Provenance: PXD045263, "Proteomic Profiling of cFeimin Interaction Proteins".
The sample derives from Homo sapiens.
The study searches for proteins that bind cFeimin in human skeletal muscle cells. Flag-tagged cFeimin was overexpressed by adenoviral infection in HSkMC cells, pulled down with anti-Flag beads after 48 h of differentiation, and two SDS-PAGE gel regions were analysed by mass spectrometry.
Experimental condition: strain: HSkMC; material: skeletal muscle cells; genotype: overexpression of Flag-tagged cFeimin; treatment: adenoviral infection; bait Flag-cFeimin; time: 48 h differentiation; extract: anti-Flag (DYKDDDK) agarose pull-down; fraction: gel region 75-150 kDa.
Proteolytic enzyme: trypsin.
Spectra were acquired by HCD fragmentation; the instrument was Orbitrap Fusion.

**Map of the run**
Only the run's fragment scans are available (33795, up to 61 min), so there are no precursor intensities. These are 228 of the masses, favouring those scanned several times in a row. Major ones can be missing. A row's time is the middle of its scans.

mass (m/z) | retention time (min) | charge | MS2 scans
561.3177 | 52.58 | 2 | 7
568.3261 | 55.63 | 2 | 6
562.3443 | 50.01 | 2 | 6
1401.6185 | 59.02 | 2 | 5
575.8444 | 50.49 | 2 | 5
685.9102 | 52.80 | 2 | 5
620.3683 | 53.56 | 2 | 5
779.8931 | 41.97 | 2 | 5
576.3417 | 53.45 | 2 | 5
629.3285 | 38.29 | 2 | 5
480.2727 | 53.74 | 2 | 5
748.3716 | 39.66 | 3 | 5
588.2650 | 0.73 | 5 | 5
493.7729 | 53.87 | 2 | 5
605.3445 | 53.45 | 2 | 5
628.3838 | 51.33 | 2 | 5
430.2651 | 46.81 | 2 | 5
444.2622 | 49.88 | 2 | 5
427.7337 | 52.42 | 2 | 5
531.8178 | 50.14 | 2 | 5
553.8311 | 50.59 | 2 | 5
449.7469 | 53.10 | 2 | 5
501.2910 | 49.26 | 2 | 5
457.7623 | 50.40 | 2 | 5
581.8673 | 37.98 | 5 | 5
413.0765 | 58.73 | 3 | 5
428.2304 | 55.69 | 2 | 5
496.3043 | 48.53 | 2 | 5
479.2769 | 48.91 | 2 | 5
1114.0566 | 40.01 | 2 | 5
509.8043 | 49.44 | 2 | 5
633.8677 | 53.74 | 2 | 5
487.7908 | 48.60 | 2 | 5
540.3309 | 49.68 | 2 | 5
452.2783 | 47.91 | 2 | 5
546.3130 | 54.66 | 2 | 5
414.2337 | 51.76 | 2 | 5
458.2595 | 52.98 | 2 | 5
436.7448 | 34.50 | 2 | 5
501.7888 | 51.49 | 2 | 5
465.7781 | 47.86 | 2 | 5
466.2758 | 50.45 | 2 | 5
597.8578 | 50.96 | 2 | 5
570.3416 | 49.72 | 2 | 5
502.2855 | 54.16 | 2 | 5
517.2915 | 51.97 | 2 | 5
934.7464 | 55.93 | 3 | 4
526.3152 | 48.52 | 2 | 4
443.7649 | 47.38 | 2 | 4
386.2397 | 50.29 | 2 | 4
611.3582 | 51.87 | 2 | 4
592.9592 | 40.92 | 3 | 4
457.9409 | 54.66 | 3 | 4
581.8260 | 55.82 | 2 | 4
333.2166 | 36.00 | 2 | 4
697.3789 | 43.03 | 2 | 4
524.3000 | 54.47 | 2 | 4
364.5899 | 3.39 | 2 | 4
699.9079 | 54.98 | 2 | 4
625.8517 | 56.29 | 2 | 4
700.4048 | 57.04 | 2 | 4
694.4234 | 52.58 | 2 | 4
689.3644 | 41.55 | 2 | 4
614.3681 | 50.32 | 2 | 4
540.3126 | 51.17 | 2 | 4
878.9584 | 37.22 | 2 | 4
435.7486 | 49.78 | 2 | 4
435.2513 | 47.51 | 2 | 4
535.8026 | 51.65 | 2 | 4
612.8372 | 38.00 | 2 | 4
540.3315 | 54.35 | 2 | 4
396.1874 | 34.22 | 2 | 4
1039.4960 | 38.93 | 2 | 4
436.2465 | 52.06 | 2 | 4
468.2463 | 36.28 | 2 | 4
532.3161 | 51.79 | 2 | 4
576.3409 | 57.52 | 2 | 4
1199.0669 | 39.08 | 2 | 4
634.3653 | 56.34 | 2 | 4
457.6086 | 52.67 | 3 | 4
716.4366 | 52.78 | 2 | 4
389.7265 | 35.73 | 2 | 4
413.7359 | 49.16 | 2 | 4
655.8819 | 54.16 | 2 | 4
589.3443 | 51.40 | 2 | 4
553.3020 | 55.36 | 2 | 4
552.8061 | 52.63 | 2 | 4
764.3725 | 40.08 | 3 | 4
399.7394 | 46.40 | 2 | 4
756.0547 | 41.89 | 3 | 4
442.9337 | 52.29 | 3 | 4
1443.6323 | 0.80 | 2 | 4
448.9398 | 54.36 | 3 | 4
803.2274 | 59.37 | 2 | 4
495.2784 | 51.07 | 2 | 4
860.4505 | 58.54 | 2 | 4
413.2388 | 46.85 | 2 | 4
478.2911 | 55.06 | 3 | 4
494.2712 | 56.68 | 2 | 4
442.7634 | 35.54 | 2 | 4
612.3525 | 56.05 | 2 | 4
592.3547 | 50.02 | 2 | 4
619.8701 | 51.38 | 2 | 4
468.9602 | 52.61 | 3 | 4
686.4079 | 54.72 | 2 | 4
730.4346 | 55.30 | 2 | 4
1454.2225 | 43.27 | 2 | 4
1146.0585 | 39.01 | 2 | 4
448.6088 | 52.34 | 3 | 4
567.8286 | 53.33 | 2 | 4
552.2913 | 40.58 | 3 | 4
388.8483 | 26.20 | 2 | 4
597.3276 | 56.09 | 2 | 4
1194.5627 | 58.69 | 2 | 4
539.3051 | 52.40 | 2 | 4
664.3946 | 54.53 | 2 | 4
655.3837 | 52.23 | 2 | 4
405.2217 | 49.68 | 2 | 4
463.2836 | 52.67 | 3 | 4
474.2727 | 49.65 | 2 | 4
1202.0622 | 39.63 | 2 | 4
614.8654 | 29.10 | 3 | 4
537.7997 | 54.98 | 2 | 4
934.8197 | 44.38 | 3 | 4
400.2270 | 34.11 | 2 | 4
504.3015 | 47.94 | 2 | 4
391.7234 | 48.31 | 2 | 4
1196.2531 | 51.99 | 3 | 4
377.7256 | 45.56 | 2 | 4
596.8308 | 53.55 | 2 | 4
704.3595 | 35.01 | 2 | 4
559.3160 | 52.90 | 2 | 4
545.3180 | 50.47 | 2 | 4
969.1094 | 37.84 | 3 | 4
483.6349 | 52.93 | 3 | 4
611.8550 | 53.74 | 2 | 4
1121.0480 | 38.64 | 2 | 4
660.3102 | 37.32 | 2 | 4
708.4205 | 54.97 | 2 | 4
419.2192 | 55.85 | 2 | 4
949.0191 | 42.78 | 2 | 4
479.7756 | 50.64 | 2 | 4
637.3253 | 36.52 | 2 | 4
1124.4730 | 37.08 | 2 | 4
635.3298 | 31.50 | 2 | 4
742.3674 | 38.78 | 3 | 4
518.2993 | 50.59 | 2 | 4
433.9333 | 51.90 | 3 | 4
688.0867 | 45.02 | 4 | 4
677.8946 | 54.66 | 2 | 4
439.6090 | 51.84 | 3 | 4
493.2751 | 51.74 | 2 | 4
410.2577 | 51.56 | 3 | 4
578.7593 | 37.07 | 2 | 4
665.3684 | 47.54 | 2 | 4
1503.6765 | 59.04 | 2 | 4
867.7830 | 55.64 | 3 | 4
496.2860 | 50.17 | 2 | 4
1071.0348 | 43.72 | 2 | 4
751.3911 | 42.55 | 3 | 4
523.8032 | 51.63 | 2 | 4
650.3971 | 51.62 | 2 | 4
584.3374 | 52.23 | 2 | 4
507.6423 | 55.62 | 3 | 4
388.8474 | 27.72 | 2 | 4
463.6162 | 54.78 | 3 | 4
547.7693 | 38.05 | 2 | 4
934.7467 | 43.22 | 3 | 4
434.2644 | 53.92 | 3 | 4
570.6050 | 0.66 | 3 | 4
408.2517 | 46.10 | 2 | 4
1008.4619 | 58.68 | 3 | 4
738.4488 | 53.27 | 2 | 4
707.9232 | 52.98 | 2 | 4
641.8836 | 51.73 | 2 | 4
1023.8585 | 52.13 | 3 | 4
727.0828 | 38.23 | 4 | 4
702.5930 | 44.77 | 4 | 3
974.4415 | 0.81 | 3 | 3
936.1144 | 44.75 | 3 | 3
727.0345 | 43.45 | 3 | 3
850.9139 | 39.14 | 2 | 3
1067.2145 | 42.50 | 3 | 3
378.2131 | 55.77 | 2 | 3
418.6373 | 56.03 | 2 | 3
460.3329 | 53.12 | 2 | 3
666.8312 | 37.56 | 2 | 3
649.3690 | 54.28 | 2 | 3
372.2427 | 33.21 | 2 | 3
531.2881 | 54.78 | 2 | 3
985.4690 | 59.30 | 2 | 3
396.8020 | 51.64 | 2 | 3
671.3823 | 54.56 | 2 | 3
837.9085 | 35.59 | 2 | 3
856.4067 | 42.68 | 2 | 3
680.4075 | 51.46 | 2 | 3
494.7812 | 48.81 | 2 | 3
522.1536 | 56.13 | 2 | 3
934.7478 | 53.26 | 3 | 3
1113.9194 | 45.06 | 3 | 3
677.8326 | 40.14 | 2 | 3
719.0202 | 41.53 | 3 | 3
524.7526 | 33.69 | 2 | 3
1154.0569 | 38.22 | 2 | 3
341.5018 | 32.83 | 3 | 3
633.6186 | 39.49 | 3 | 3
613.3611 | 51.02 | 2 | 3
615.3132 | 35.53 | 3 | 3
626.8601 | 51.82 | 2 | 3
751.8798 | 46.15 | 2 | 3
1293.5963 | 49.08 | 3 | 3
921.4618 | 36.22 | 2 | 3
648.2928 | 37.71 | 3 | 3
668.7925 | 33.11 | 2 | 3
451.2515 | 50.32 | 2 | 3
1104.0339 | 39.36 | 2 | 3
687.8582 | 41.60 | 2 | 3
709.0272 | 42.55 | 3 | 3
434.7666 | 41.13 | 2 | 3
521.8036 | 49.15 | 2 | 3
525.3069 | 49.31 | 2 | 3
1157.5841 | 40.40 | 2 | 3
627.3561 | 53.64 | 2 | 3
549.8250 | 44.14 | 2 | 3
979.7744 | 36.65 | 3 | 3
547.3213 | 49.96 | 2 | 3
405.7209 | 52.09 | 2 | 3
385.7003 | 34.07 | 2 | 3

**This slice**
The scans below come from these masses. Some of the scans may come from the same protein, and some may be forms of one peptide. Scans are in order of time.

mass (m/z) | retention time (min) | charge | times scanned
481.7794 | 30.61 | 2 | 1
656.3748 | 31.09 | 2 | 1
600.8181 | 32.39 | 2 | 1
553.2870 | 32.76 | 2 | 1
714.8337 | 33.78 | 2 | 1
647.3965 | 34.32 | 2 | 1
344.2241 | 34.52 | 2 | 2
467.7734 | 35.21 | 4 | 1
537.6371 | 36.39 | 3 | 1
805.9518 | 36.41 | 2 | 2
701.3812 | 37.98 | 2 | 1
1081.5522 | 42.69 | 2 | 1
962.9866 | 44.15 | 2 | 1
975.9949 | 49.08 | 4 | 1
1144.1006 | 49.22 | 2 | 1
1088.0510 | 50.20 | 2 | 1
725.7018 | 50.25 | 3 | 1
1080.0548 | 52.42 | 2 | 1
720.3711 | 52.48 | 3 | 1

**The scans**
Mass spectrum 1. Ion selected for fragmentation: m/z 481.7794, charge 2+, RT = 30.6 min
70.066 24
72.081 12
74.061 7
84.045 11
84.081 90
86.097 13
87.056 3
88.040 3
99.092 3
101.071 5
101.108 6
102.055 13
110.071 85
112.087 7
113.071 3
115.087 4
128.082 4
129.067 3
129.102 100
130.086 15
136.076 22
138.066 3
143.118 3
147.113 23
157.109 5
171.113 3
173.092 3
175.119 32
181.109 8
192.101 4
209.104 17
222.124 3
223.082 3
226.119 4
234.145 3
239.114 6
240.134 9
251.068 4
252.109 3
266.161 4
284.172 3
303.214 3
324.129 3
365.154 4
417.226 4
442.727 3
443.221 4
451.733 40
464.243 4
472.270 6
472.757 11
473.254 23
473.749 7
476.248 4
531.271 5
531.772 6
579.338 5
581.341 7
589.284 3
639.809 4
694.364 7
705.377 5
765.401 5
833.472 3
Peptide: no reliable match

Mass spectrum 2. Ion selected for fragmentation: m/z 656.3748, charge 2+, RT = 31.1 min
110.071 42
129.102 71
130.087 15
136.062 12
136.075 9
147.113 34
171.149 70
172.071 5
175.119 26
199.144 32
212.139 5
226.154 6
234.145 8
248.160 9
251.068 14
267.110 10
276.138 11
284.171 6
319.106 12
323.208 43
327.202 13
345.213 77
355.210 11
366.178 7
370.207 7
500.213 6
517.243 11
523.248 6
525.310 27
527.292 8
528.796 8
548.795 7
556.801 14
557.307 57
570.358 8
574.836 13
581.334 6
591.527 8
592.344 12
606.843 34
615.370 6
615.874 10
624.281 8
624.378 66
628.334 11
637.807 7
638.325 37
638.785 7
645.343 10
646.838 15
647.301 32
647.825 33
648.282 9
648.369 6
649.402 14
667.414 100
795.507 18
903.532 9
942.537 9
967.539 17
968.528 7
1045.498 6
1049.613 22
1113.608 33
Peptide: VVGNM(+15.99)KPPKPTK - 0.99
Source protein: Transcriptional repressor CTCF (CTCF, P49711)
Peaks accounted for:
- 667.414: y6
- 345.213: y3
- 129.102: y1-H2O
- 171.149: a2
- 624.378: prec-CH4SO^2+
- 557.307: y10^2+
- 323.208: int. KPP
- 147.113: y1
- 606.843: y11^2+
- 1113.608: y10
- 199.144: b2
- 525.310: y10-CH4SO^2+
- 1049.613: y10-CH4SO
- 795.507: y7
- 967.539: b9
- 130.087: y1-NH3
- 649.402: y6-H2O
- 327.202: y3-H2O
- 319.106: int. GNM(+15.99)
- 517.243: b5
- 276.138: int. M(+15.99)K
- 645.343: b6
- 248.160: y2
- 942.537: y8
- 528.796: y9^2+
- 570.358: y5
- 548.795: y10-NH3^2+
- 370.207: b4
- 226.154: int. KP
- 500.213: b5-NH3
- 172.071: int. GN

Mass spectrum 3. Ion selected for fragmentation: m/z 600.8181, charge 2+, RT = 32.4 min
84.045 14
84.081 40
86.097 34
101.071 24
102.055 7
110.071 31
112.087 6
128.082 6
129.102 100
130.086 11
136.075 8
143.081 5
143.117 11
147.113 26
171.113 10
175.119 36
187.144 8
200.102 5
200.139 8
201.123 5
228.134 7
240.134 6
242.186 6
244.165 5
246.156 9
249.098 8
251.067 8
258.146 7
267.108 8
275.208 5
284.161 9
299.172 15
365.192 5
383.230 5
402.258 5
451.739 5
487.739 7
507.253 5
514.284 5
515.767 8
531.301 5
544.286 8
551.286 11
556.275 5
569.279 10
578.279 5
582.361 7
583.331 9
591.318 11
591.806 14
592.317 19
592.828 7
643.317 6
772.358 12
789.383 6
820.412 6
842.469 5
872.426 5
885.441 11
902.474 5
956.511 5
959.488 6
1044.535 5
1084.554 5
Peptide: VAQLEEERAR - 0.99
Source protein: Myosin-14 (MYH14, Q7Z406)
Peaks accounted for:
- 175.119: y1
- 86.097: L/I immonium
- 101.071: Q immonium
- 299.172: b3
- 84.045: E-H2O immonium
- 772.358: y6-NH3
- 551.286: y9^2+
- 885.441: y7-NH3
- 143.117: a2
- 171.113: b2
- 246.156: y2
- 515.767: y8^2+
- 102.055: E immonium
- 643.317: y5-NH3
- 112.087: R-NH3 immonium
- 789.383: y6
- 402.258: y3
- 451.739: y7^2+
- 902.474: y7
- 531.301: y4
- 507.253: y8-NH3^2+

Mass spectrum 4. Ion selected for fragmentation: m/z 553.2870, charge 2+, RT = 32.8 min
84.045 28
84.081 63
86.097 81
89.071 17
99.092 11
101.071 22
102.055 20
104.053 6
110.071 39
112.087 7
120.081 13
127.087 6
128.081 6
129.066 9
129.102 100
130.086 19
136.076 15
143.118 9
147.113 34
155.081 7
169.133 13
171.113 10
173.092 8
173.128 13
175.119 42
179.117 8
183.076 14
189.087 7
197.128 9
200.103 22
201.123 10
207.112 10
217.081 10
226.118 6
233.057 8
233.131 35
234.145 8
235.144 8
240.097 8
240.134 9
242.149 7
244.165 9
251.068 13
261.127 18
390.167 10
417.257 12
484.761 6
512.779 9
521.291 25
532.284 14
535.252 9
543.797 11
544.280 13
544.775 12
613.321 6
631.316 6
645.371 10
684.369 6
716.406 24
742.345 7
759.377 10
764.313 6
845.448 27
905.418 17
Peptide: M(+15.99)LEAIDKNR - 0.99
Source protein: Multiple PDZ domain protein (MPDZ, O75970)
Peaks accounted for:
- 86.097: L/I immonium
- 84.081: K-NH3 immonium
- 175.119: y1
- 233.131: a2
- 84.045: E-H2O immonium
- 845.448: y7
- 521.291: prec-CH4SO^2+
- 716.406: y6
- 102.055: E immonium
- 261.127: b2
- 532.284: y4
- 544.280: prec-H2O^2+
- 417.257: y3
- 544.775: prec-NH3^2+
- 390.167: b3
- 645.371: y5
- 197.128: b2-CH4SO
- 112.087: R-NH3 immonium
- 104.053: M immonium

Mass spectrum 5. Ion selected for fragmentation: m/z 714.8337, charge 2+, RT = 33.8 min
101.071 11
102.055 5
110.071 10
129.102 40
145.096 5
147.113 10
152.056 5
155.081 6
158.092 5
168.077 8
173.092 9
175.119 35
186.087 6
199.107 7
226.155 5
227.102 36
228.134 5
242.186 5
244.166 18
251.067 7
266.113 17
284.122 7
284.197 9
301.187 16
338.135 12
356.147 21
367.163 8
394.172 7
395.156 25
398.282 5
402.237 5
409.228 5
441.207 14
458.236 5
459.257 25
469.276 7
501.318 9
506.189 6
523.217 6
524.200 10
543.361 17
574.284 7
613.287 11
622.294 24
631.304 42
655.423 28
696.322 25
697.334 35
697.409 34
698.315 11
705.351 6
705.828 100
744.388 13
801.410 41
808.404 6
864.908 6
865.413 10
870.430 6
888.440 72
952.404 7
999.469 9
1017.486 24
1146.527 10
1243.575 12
Peptide: QGPEESGLGDGTGPK - 0.99
Source protein: Unconventional myosin-XVIIIa (MYO18A, Q92614)
Peaks accounted for:
- 705.828: prec-H2O^2+
- 888.440: y10
- 631.304: y7
- 801.410: y9
- 129.102: y1-H2O
- 227.102: int. PE
- 459.257: y5
- 395.156: b4-NH3
- 622.294: y13^2+
- 1017.486: y11
- 356.147: int. PEE
- 244.166: y2
- 266.113: b3-NH3
- 301.187: y3
- 744.388: y8
- 338.135: int. PEE-H2O
- 1243.575: y13
- 613.287: int. PEESGL
- 101.071: a1
- 1146.527: y12
- 147.113: y1
- 524.200: b5-NH3
- 999.469: y11-H2O
- 168.077: b2-H2O
- 199.107: int. PE-CO
- 952.404: b10-H2O
- 394.172: b4-H2O
- 574.284: y6
- 284.122: int. GPE
- 186.087: b2
- 523.217: b5-H2O
- 870.430: y10-H2O
- 155.081: int. GP
- 228.134: int. GLG
- 158.092: a2
- 226.155: y2-H2O
- 102.055: E immonium
- 402.237: y4

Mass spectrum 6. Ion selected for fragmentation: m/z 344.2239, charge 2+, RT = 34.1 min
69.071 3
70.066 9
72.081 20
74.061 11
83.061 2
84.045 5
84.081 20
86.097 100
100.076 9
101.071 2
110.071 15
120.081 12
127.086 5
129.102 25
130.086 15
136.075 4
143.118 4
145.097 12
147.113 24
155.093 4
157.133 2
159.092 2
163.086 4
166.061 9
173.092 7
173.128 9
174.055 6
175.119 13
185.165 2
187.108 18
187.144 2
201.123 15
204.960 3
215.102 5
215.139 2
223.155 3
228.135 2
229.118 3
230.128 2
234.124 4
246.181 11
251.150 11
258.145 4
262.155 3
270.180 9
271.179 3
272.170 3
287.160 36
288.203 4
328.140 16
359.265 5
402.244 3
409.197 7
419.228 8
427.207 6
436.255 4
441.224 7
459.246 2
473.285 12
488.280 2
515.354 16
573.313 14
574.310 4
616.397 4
Peptide: ATGVIVK - 0.95
Source protein: Multiple PDZ domain protein (MPDZ, O75970)
Peaks accounted for:
- 86.097: L/I immonium
- 129.102: y1-H2O
- 147.113: y1
- 72.081: V immonium
- 84.081: K-NH3 immonium
- 515.354: y5
- 130.086: y1-NH3
- 145.097: a2
- 74.061: T immonium
- 246.181: y2
- 270.180: int. GVI
- 173.092: b2
- 359.265: y3
- 616.397: y6
- 258.145: int. TGV

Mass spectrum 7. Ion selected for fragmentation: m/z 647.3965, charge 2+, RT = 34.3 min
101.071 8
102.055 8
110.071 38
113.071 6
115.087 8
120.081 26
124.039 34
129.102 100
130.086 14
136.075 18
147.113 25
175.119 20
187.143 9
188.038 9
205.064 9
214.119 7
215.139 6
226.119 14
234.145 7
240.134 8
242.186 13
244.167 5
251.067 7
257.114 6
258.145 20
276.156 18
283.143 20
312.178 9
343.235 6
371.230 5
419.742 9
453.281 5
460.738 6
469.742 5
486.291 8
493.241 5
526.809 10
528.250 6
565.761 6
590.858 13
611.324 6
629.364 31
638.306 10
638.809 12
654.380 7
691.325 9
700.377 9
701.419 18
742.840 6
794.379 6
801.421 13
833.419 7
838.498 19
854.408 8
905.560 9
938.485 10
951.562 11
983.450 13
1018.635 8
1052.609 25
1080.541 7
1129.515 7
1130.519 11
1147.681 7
Peptide: IKTLHAQIIEK - 0.99
Source protein: Angiomotin (AMOT, Q4VCS5)
Peaks accounted for:
- 129.102: y1-H2O
- 110.071: H immonium
- 1052.609: y9
- 147.113: y1
- 258.145: y2-H2O
- 701.419: y6
- 276.156: y2
- 130.086: y1-NH3
- 590.858: y10^2+
- 242.186: b2
- 951.562: y8
- 526.809: y9^2+
- 905.560: b8
- 419.742: y7^2+
- 102.055: E immonium
- 1018.635: b9
- 101.071: Q immonium
- 1147.681: b10
- 343.235: b3
- 371.230: y3-H2O
- 453.281: b8^2+

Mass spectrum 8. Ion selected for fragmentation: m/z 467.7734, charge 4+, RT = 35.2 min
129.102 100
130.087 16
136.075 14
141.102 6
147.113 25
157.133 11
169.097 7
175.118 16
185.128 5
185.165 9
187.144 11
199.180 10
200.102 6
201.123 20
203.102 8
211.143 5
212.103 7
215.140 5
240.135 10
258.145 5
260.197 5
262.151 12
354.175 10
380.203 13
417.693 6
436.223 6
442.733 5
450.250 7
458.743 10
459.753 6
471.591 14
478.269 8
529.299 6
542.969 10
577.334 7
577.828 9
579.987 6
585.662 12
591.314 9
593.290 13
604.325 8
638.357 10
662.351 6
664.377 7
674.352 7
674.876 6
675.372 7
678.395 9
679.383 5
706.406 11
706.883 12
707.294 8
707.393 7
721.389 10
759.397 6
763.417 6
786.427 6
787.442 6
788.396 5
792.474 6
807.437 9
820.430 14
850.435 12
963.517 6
Compared with scan 7, the neutral mass is about 574.29 Da heavier. Recurring here: that scan's y1. Shifted by that mass, divided by the ion's charge: that scan's y2 to 850.435 (y7 here), y7^2+ to 706.883 (y12^2+ here).
Peptide: IKTLHAQIIEKDAM(+15.99)IK - 0.99
Source protein: Angiomotin (AMOT, Q4VCS5)
Peaks accounted for:
- 129.102: y1-H2O
- 147.113: y1
- 130.087: y1-NH3
- 471.591: y12^3+
- 593.290: y5
- 585.662: y15^3+
- 706.883: y12^2+
- 850.435: y7
- 542.969: y14^3+
- 721.389: y6
- 638.357: y11^2+
- 478.269: y4
- 529.299: y5-CH4SO
- 963.517: y8
- 763.417: y13^2+
- 792.474: b7
- 260.197: y2

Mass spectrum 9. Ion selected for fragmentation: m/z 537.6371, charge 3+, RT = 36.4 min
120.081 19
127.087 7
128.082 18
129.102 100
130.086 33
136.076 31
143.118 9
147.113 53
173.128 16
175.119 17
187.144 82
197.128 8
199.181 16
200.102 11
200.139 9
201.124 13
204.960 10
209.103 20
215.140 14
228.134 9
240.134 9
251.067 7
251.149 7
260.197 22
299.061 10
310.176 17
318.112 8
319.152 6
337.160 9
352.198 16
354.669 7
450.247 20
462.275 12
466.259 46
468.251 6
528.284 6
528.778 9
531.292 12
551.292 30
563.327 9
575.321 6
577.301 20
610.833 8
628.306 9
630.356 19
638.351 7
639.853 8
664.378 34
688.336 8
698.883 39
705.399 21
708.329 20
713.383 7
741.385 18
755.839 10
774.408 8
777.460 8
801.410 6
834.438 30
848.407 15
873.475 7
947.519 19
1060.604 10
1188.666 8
Peptide: TLHAQIIEKDAMIK - 0.99
Source protein: Angiomotin (AMOT, Q4VCS5)
Peaks accounted for:
- 129.102: y1-H2O
- 187.144: a2
- 147.113: y1
- 466.259: y12^3+
- 698.883: y12^2+
- 664.378: b6
- 130.086: y1-NH3
- 551.292: b5
- 834.438: y7
- 260.197: y2
- 705.399: y6
- 209.103: int. HA
- 450.247: int. LHAQ
- 577.301: y5
- 630.356: y11^2+
- 947.519: y8
- 352.198: b3
- 215.140: b2
- 462.275: y4
- 200.102: int. AQ
- 1060.604: y9
- 337.160: int. HAQ
- 1188.666: y10
- 318.112: int. DAM
- 777.460: b7
- 610.833: b11^2+
- 197.128: b2-H2O
- 251.149: int. LH
- 575.321: b10^2+

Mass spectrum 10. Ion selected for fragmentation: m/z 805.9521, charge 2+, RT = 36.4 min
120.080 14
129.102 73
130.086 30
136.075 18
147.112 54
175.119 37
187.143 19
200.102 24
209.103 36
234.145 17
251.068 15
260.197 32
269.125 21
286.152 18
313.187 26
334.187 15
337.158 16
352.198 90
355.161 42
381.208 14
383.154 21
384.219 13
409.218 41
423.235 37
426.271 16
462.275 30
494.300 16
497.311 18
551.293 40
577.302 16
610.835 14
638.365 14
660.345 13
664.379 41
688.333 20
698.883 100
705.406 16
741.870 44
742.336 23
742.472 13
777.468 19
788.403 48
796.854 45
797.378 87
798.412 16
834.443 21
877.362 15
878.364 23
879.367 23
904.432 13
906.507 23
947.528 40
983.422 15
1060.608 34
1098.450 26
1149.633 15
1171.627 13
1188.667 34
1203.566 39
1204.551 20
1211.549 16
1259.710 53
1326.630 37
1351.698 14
The same neutral mass as scan 9, at another charge and at about the same time. The peaks in common include scan 9's y4, y5, y6, y7, y8, y9, y10 and y12^2+.
Peptide: TLHAQIIEKDAMIK - 0.99
Source protein: Angiomotin (AMOT, Q4VCS5)
Peaks accounted for:
- 698.883: y12^2+
- 352.198: b3
- 129.102: y1-H2O
- 147.112: y1
- 1259.710: y11
- 664.379: b6
- 551.293: b5
- 947.528: y8
- 423.235: b4
- 209.103: int. HA
- 1060.608: y9
- 1188.667: y10
- 260.197: y2
- 130.086: y1-NH3
- 462.275: y4
- 313.187: int. AQI
- 200.102: int. AQ
- 906.507: b8
- 834.443: y7
- 187.143: a2
- 777.468: b7
- 426.271: int. AQII
- 577.302: y5
- 705.406: y6
- 334.187: b3-H2O
- 1149.633: b10
- 610.835: b11^2+
- 1351.698: b12
- 1171.627: y10-NH3

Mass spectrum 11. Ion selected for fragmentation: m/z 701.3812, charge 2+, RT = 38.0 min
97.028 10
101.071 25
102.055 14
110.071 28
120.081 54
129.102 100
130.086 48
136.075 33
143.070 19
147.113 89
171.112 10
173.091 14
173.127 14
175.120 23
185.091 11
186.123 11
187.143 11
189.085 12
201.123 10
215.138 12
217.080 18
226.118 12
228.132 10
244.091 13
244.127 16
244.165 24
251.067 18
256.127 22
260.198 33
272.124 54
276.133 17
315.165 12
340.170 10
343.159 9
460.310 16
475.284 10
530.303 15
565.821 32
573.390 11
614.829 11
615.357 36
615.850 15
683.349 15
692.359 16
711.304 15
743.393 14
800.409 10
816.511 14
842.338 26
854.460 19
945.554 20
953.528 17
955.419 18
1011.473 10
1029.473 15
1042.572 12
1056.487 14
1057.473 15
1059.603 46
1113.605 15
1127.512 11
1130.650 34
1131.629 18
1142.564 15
Peptide: GDVANEDKLSLLK - 0.99
Source protein: Multiple PDZ domain protein (MPDZ, O75970)
Peaks accounted for:
- 129.102: y1-H2O
- 147.113: y1
- 272.124: b3
- 130.086: y1-NH3
- 1059.603: y9
- 615.357: y11^2+
- 1130.650: y10
- 260.198: y2
- 565.821: y10^2+
- 945.554: y8
- 244.127: a3
- 460.310: y4
- 1029.473: b10
- 1113.605: y10-NH3
- 1142.564: b11
- 530.303: y9^2+
- 102.055: E immonium
- 816.511: y7
- 1042.572: y9-NH3
- 315.165: a4
- 573.390: y5
- 1011.473: b10-H2O
- 343.159: b4

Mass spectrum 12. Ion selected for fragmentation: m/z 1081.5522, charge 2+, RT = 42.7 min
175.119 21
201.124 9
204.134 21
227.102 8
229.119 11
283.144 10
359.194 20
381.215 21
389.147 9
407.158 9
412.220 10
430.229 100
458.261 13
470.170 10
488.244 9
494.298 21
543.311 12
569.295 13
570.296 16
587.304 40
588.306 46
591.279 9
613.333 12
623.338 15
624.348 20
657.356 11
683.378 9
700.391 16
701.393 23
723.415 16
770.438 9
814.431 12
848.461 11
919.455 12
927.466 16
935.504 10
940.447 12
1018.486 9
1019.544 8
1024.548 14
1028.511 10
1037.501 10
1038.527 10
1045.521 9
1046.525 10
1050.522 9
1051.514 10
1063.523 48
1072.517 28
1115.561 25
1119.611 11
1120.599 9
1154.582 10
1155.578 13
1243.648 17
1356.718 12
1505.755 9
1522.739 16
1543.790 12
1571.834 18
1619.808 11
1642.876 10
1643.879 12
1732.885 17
Peptide: DGFSLASQLKSEELNLPEGK - 0.99
Source protein: Unconventional myosin-XVIIIa (MYO18A, Q92614)
Peaks accounted for:
- 430.229: y4
- 1115.561: y10
- 204.134: y2
- 359.194: int. SLAS
- 1571.834: y14
- 1732.885: b16
- 1243.648: y11
- 458.261: int. LKSE
- 1356.718: y12
- 1643.879: y15 13C
- 613.333: y11-H2O^2+
- 919.455: b9
- 543.311: y5
- 1619.808: b15
- 657.356: y6
- 1642.876: y15
- 412.220: y4-H2O
- 1028.511: y9
- 591.279: b6
- 407.158: b4
- 1505.755: b14
- 389.147: b4-H2O
- 770.438: y7

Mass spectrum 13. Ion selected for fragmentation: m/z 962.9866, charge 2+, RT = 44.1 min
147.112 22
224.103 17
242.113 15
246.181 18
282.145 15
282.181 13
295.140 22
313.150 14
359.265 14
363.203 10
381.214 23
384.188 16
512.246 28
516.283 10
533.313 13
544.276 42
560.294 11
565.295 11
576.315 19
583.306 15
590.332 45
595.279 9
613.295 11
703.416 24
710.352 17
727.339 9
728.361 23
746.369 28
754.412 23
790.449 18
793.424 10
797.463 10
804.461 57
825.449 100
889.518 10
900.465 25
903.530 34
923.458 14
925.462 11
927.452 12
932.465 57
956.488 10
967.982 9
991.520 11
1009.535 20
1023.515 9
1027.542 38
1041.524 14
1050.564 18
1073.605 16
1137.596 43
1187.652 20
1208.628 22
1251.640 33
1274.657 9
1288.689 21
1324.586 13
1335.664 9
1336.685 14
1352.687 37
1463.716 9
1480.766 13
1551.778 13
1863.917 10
Peptide: unassigned

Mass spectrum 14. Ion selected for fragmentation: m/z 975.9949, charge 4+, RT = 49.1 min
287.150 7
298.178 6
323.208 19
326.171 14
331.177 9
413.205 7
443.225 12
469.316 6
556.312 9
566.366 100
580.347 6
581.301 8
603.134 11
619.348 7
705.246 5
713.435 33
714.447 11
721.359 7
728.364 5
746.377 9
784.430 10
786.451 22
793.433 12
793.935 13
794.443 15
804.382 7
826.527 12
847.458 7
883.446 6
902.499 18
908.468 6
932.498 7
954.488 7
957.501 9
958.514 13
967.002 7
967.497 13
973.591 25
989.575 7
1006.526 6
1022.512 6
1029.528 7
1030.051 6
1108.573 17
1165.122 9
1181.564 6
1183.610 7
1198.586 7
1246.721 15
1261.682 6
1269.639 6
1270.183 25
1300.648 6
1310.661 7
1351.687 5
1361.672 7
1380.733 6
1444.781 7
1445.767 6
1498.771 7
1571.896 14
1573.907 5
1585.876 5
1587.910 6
Peptide: NTNILPTEEEGYPLLSAEIEEIEDAQKQEAALLTK selected as M+1 - 0.90
Source protein: Multiple PDZ domain protein (MPDZ, O75970)
Peaks accounted for:
- 1270.183: y23^2+
- 1108.573: y20^2+
- 443.225: b4
- 556.312: b5
- 1165.122: y21^2+
- 1444.781: y13
- 1029.528: y18^2+
- 908.468: y16^2+
- 1006.526: y27^3+
- 883.446: b8
- 1261.682: y23-NH3^2+
- 1351.687: y24^2+

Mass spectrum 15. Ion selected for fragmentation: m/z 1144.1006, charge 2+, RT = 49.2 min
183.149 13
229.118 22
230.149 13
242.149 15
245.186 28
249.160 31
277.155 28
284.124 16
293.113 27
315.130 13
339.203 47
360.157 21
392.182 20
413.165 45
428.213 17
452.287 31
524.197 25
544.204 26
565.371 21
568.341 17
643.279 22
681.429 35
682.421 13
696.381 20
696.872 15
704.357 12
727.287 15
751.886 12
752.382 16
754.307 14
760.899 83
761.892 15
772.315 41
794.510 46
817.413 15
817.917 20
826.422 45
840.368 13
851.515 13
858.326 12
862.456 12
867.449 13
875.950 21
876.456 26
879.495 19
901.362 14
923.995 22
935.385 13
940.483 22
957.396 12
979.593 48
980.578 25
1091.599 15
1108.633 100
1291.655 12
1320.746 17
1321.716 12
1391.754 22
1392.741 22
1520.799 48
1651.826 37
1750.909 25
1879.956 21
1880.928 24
Peptide: KTPIQILGQEPDAEMVEYLI - 0.99
Source protein: Angiomotin (AMOT, Q4VCS5)
Peaks accounted for:
- 1108.633: b10
- 760.899: b14^2+
- 1520.799: b14
- 979.593: b9
- 339.203: int. PIQ
- 794.510: b7
- 413.165: int. EPDA
- 826.422: b15^2+
- 1651.826: b15
- 681.429: b6
- 249.160: int. YL-CO
- 452.287: int. PIQI
- 245.186: y2
- 277.155: int. YL
- 293.113: int. EY
- 876.456: b16^2+ 13C
- 544.204: int. PDAEM
- 1750.909: b16
- 229.118: int. VE
- 1391.754: b13
- 940.483: b17^2+
- 643.279: int. PDAEMV
- 875.950: b16^2+
- 1879.956: b17
- 565.371: int. PIQIL
- 360.157: int. EMV
- 392.182: int. VEY
- 817.917: b15-NH3^2+
- 696.381: b13^2+
- 568.341: b5
- 428.213: int. LGQE
- 284.124: int. PDA
- 752.382: b14-NH3^2+
- 817.413: b15-H2O^2+
- 1091.599: b10-NH3
- 242.149: int. IQ
- 867.449: b16-NH3^2+
- 315.130: int. GQE
- 230.149: b2
- 751.886: b14-H2O^2+

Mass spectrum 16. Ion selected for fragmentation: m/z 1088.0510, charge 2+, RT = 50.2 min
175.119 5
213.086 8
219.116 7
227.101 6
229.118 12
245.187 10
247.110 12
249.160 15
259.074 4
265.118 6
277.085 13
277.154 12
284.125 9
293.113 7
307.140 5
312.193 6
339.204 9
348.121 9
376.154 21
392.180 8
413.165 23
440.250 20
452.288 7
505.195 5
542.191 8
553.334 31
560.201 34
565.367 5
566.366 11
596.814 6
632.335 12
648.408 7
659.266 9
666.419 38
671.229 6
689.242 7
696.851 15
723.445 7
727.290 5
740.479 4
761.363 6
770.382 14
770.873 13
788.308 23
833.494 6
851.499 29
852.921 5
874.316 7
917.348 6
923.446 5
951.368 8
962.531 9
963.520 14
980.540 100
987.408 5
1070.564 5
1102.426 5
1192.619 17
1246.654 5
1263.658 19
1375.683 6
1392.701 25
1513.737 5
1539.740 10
Peptide: TPIQILGQEPDAEM(+15.99)VEYLI - 0.98
Source protein: Angiomotin (AMOT, Q4VCS5)
Peaks accounted for:
- 980.540: b9
- 666.419: b6
- 560.201: int. PDAEM(+15.99)
- 553.334: b5
- 851.499: b8
- 1392.701: b13
- 413.165: int. EPDA
- 376.154: int. EM(+15.99)V
- 440.250: b4
- 1263.658: b12
- 1192.619: b11
- 249.160: int. YL-CO
- 963.520: b9-NH3
- 277.085: int. EM(+15.99)
- 247.110: int. M(+15.99)V
- 277.154: int. YL
- 229.118: int. VE
- 245.187: y2
- 1539.740: b14
- 339.204: int. PIQ
- 659.266: int. PDAEM(+15.99)V
- 962.531: b9-H2O
- 348.121: int. AEM(+15.99)
- 284.125: int. PDA
- 392.180: int. VEY
- 213.086: int. PD
- 293.113: int. EY
- 452.288: int. PIQI
- 219.116: int. M(+15.99)V-CO
- 648.408: b6-H2O
- 723.445: b7
- 833.494: b8-H2O
- 265.118: int. EY-CO
- 312.193: b3
- 227.101: int. EP
- 1375.683: b13-NH3
- 565.367: int. PIQIL
- 505.195: int. EM(+15.99)VE
- 259.074: int. EM(+15.99)-H2O

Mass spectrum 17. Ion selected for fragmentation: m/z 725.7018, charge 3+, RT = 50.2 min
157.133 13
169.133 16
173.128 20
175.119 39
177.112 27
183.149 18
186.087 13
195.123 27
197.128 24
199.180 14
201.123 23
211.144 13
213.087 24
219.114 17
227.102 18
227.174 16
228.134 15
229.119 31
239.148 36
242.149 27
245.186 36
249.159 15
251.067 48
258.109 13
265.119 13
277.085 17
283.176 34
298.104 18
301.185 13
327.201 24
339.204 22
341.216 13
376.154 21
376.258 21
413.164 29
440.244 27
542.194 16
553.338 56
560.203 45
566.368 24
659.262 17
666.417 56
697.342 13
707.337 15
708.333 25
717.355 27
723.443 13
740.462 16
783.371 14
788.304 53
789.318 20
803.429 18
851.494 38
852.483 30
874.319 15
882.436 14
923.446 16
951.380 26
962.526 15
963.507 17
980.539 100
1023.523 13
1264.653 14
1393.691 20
The same neutral mass as scan 16, at another charge and at about the same time. Recurring here: scan 16's b4, b5, b6, b7, b8, b9 and y2.
Peptide: TPIQILGQEPDAEM(+15.99)VEYLI - 0.90
Source protein: Angiomotin (AMOT, Q4VCS5)
Peaks accounted for:
- 980.539: b9
- 666.417: b6
- 553.338: b5
- 560.203: int. PDAEM(+15.99)
- 851.494: b8
- 245.186: y2
- 413.164: int. EPDA
- 440.244: b4
- 339.204: int. PIQ
- 376.154: int. EM(+15.99)V
- 963.507: b9-NH3
- 227.174: y2-H2O
- 962.526: b9-H2O
- 723.443: b7

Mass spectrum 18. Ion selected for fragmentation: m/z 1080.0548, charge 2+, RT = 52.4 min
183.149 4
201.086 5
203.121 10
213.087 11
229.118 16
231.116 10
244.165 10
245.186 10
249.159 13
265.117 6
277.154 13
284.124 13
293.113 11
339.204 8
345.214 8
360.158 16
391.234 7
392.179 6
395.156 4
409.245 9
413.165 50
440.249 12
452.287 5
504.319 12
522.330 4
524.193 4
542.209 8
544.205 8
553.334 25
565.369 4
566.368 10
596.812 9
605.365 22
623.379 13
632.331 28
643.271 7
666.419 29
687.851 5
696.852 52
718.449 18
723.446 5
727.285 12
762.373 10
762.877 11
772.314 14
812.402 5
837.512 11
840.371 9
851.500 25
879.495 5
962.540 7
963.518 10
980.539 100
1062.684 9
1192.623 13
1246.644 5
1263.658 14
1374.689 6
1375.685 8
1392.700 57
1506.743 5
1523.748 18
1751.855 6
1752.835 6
Compared with scan 17, the neutral mass is about 15.99 Da lighter. The peaks in common include that scan's b4, b5, b6, b7, b8, b9 and y2.
Peptide: TPIQILGQEPDAEMVEYLI - 0.90; PTIQILGQEPDAEMVEYLI - 0.05
The order of two neighbouring residues is in doubt.
Source protein: Angiomotin (AMOT, Q4VCS5)
Fragments explained for the leading candidate:
- 980.539: b9
- 1392.700: b13
- 413.165: int. EPDA
- 666.419: b6
- 851.500: b8
- 553.334: b5
- 1523.748: b14
- 229.118: int. VE
- 360.158: int. EMV
- 1263.658: b12
- 1192.623: b11
- 284.124: int. PDA
- 249.159: int. YL-CO
- 277.154: int. YL
- 440.249: b4
- 293.113: int. EY
- 213.087: int. PD
- 963.518: b9-NH3
- 203.121: int. MV-CO
- 231.116: int. MV
- 245.186: y2
- 544.205: int. PDAEM
- 1375.685: b13-NH3
- 339.204: int. PIQ
- 643.271: int. PDAEMV
- 962.540: b9-H2O
- 1751.855: b16
- 1374.689: b13-H2O
- 265.117: int. EY-CO
- 392.179: int. VEY
- 723.446: b7
- 452.287: int. PIQI
- 201.086: int. AE
- 565.369: int. PIQIL

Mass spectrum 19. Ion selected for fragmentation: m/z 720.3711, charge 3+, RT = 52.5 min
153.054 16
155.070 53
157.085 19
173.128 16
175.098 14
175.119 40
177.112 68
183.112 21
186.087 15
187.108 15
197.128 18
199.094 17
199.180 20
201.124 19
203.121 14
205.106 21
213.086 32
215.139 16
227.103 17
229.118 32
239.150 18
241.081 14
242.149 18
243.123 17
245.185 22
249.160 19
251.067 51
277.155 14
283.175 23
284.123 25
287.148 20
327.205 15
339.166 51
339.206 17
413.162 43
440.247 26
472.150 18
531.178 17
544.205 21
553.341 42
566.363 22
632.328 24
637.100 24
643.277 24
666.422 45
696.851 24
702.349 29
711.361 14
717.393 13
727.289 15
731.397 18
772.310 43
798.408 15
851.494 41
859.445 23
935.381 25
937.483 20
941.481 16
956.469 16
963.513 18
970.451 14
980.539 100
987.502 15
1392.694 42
Same neutral mass as scan 18, in a different charge state and at about the same time. Recurring here: scan 18's b4, b6, b8, b9, b13 and y2.
Peptide: TPIQILGQEPDAEMVEYLI - 0.90
Source protein: Angiomotin (AMOT, Q4VCS5)
Peaks accounted for:
- 980.539: b9
- 666.422: b6
- 413.162: int. EPDA
- 1392.694: b13
- 851.494: b8
- 440.247: b4
- 284.123: int. PDA
- 643.277: int. PDAEMV
- 245.185: y2
- 544.205: int. PDAEM
- 963.513: b9-NH3

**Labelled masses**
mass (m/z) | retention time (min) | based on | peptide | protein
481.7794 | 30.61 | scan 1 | no label | -
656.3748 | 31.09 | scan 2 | VVGNM(+15.99)KPPKPTK | CTCF
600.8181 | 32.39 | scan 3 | VAQLEEERAR | MYH14
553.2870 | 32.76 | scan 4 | M(+15.99)LEAIDKNR | MPDZ
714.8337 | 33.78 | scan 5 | QGPEESGLGDGTGPK | MYO18A
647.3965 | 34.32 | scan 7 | IKTLHAQIIEK | AMOT
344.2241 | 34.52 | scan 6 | ATGVIVK | MPDZ
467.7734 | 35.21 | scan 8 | IKTLHAQIIEKDAM(+15.99)IK | AMOT
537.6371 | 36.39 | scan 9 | TLHAQIIEKDAMIK | AMOT
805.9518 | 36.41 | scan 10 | TLHAQIIEKDAMIK | AMOT
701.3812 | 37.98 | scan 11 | GDVANEDKLSLLK | MPDZ
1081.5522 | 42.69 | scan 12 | DGFSLASQLKSEELNLPEGK | MYO18A
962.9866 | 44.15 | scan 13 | no label | -
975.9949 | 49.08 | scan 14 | NTNILPTEEEGYPLLSAEIEEIEDAQKQEAALLTK selected as M+1 | MPDZ
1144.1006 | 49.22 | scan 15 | KTPIQILGQEPDAEMVEYLI | AMOT
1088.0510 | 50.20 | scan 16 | TPIQILGQEPDAEM(+15.99)VEYLI | AMOT
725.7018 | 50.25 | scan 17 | TPIQILGQEPDAEM(+15.99)VEYLI | AMOT
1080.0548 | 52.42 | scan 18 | TPIQILGQEPDAEMVEYLI | AMOT
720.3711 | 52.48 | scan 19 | TPIQILGQEPDAEMVEYLI | AMOT

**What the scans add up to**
- Scans 4, 6, 11 and 14: 4 peptides of Multiple PDZ domain protein (MPDZ, O75970). These scans cover residues 1-9, 25-37, 276-282 and 506-540 of its 2070 residues.
- Scans 5 and 12: 2 peptides of Unconventional myosin-XVIIIa (MYO18A, Q92614). These scans cover residues 358-377 and 731-745 of its 2054 residues.
- Scans 7, 8, 9, 10, 15, 16, 17, 18 and 19: 5 peptides of Angiomotin (AMOT, Q4VCS5). These scans cover residues 748-763 and 1065-1084 of its 1084 residues.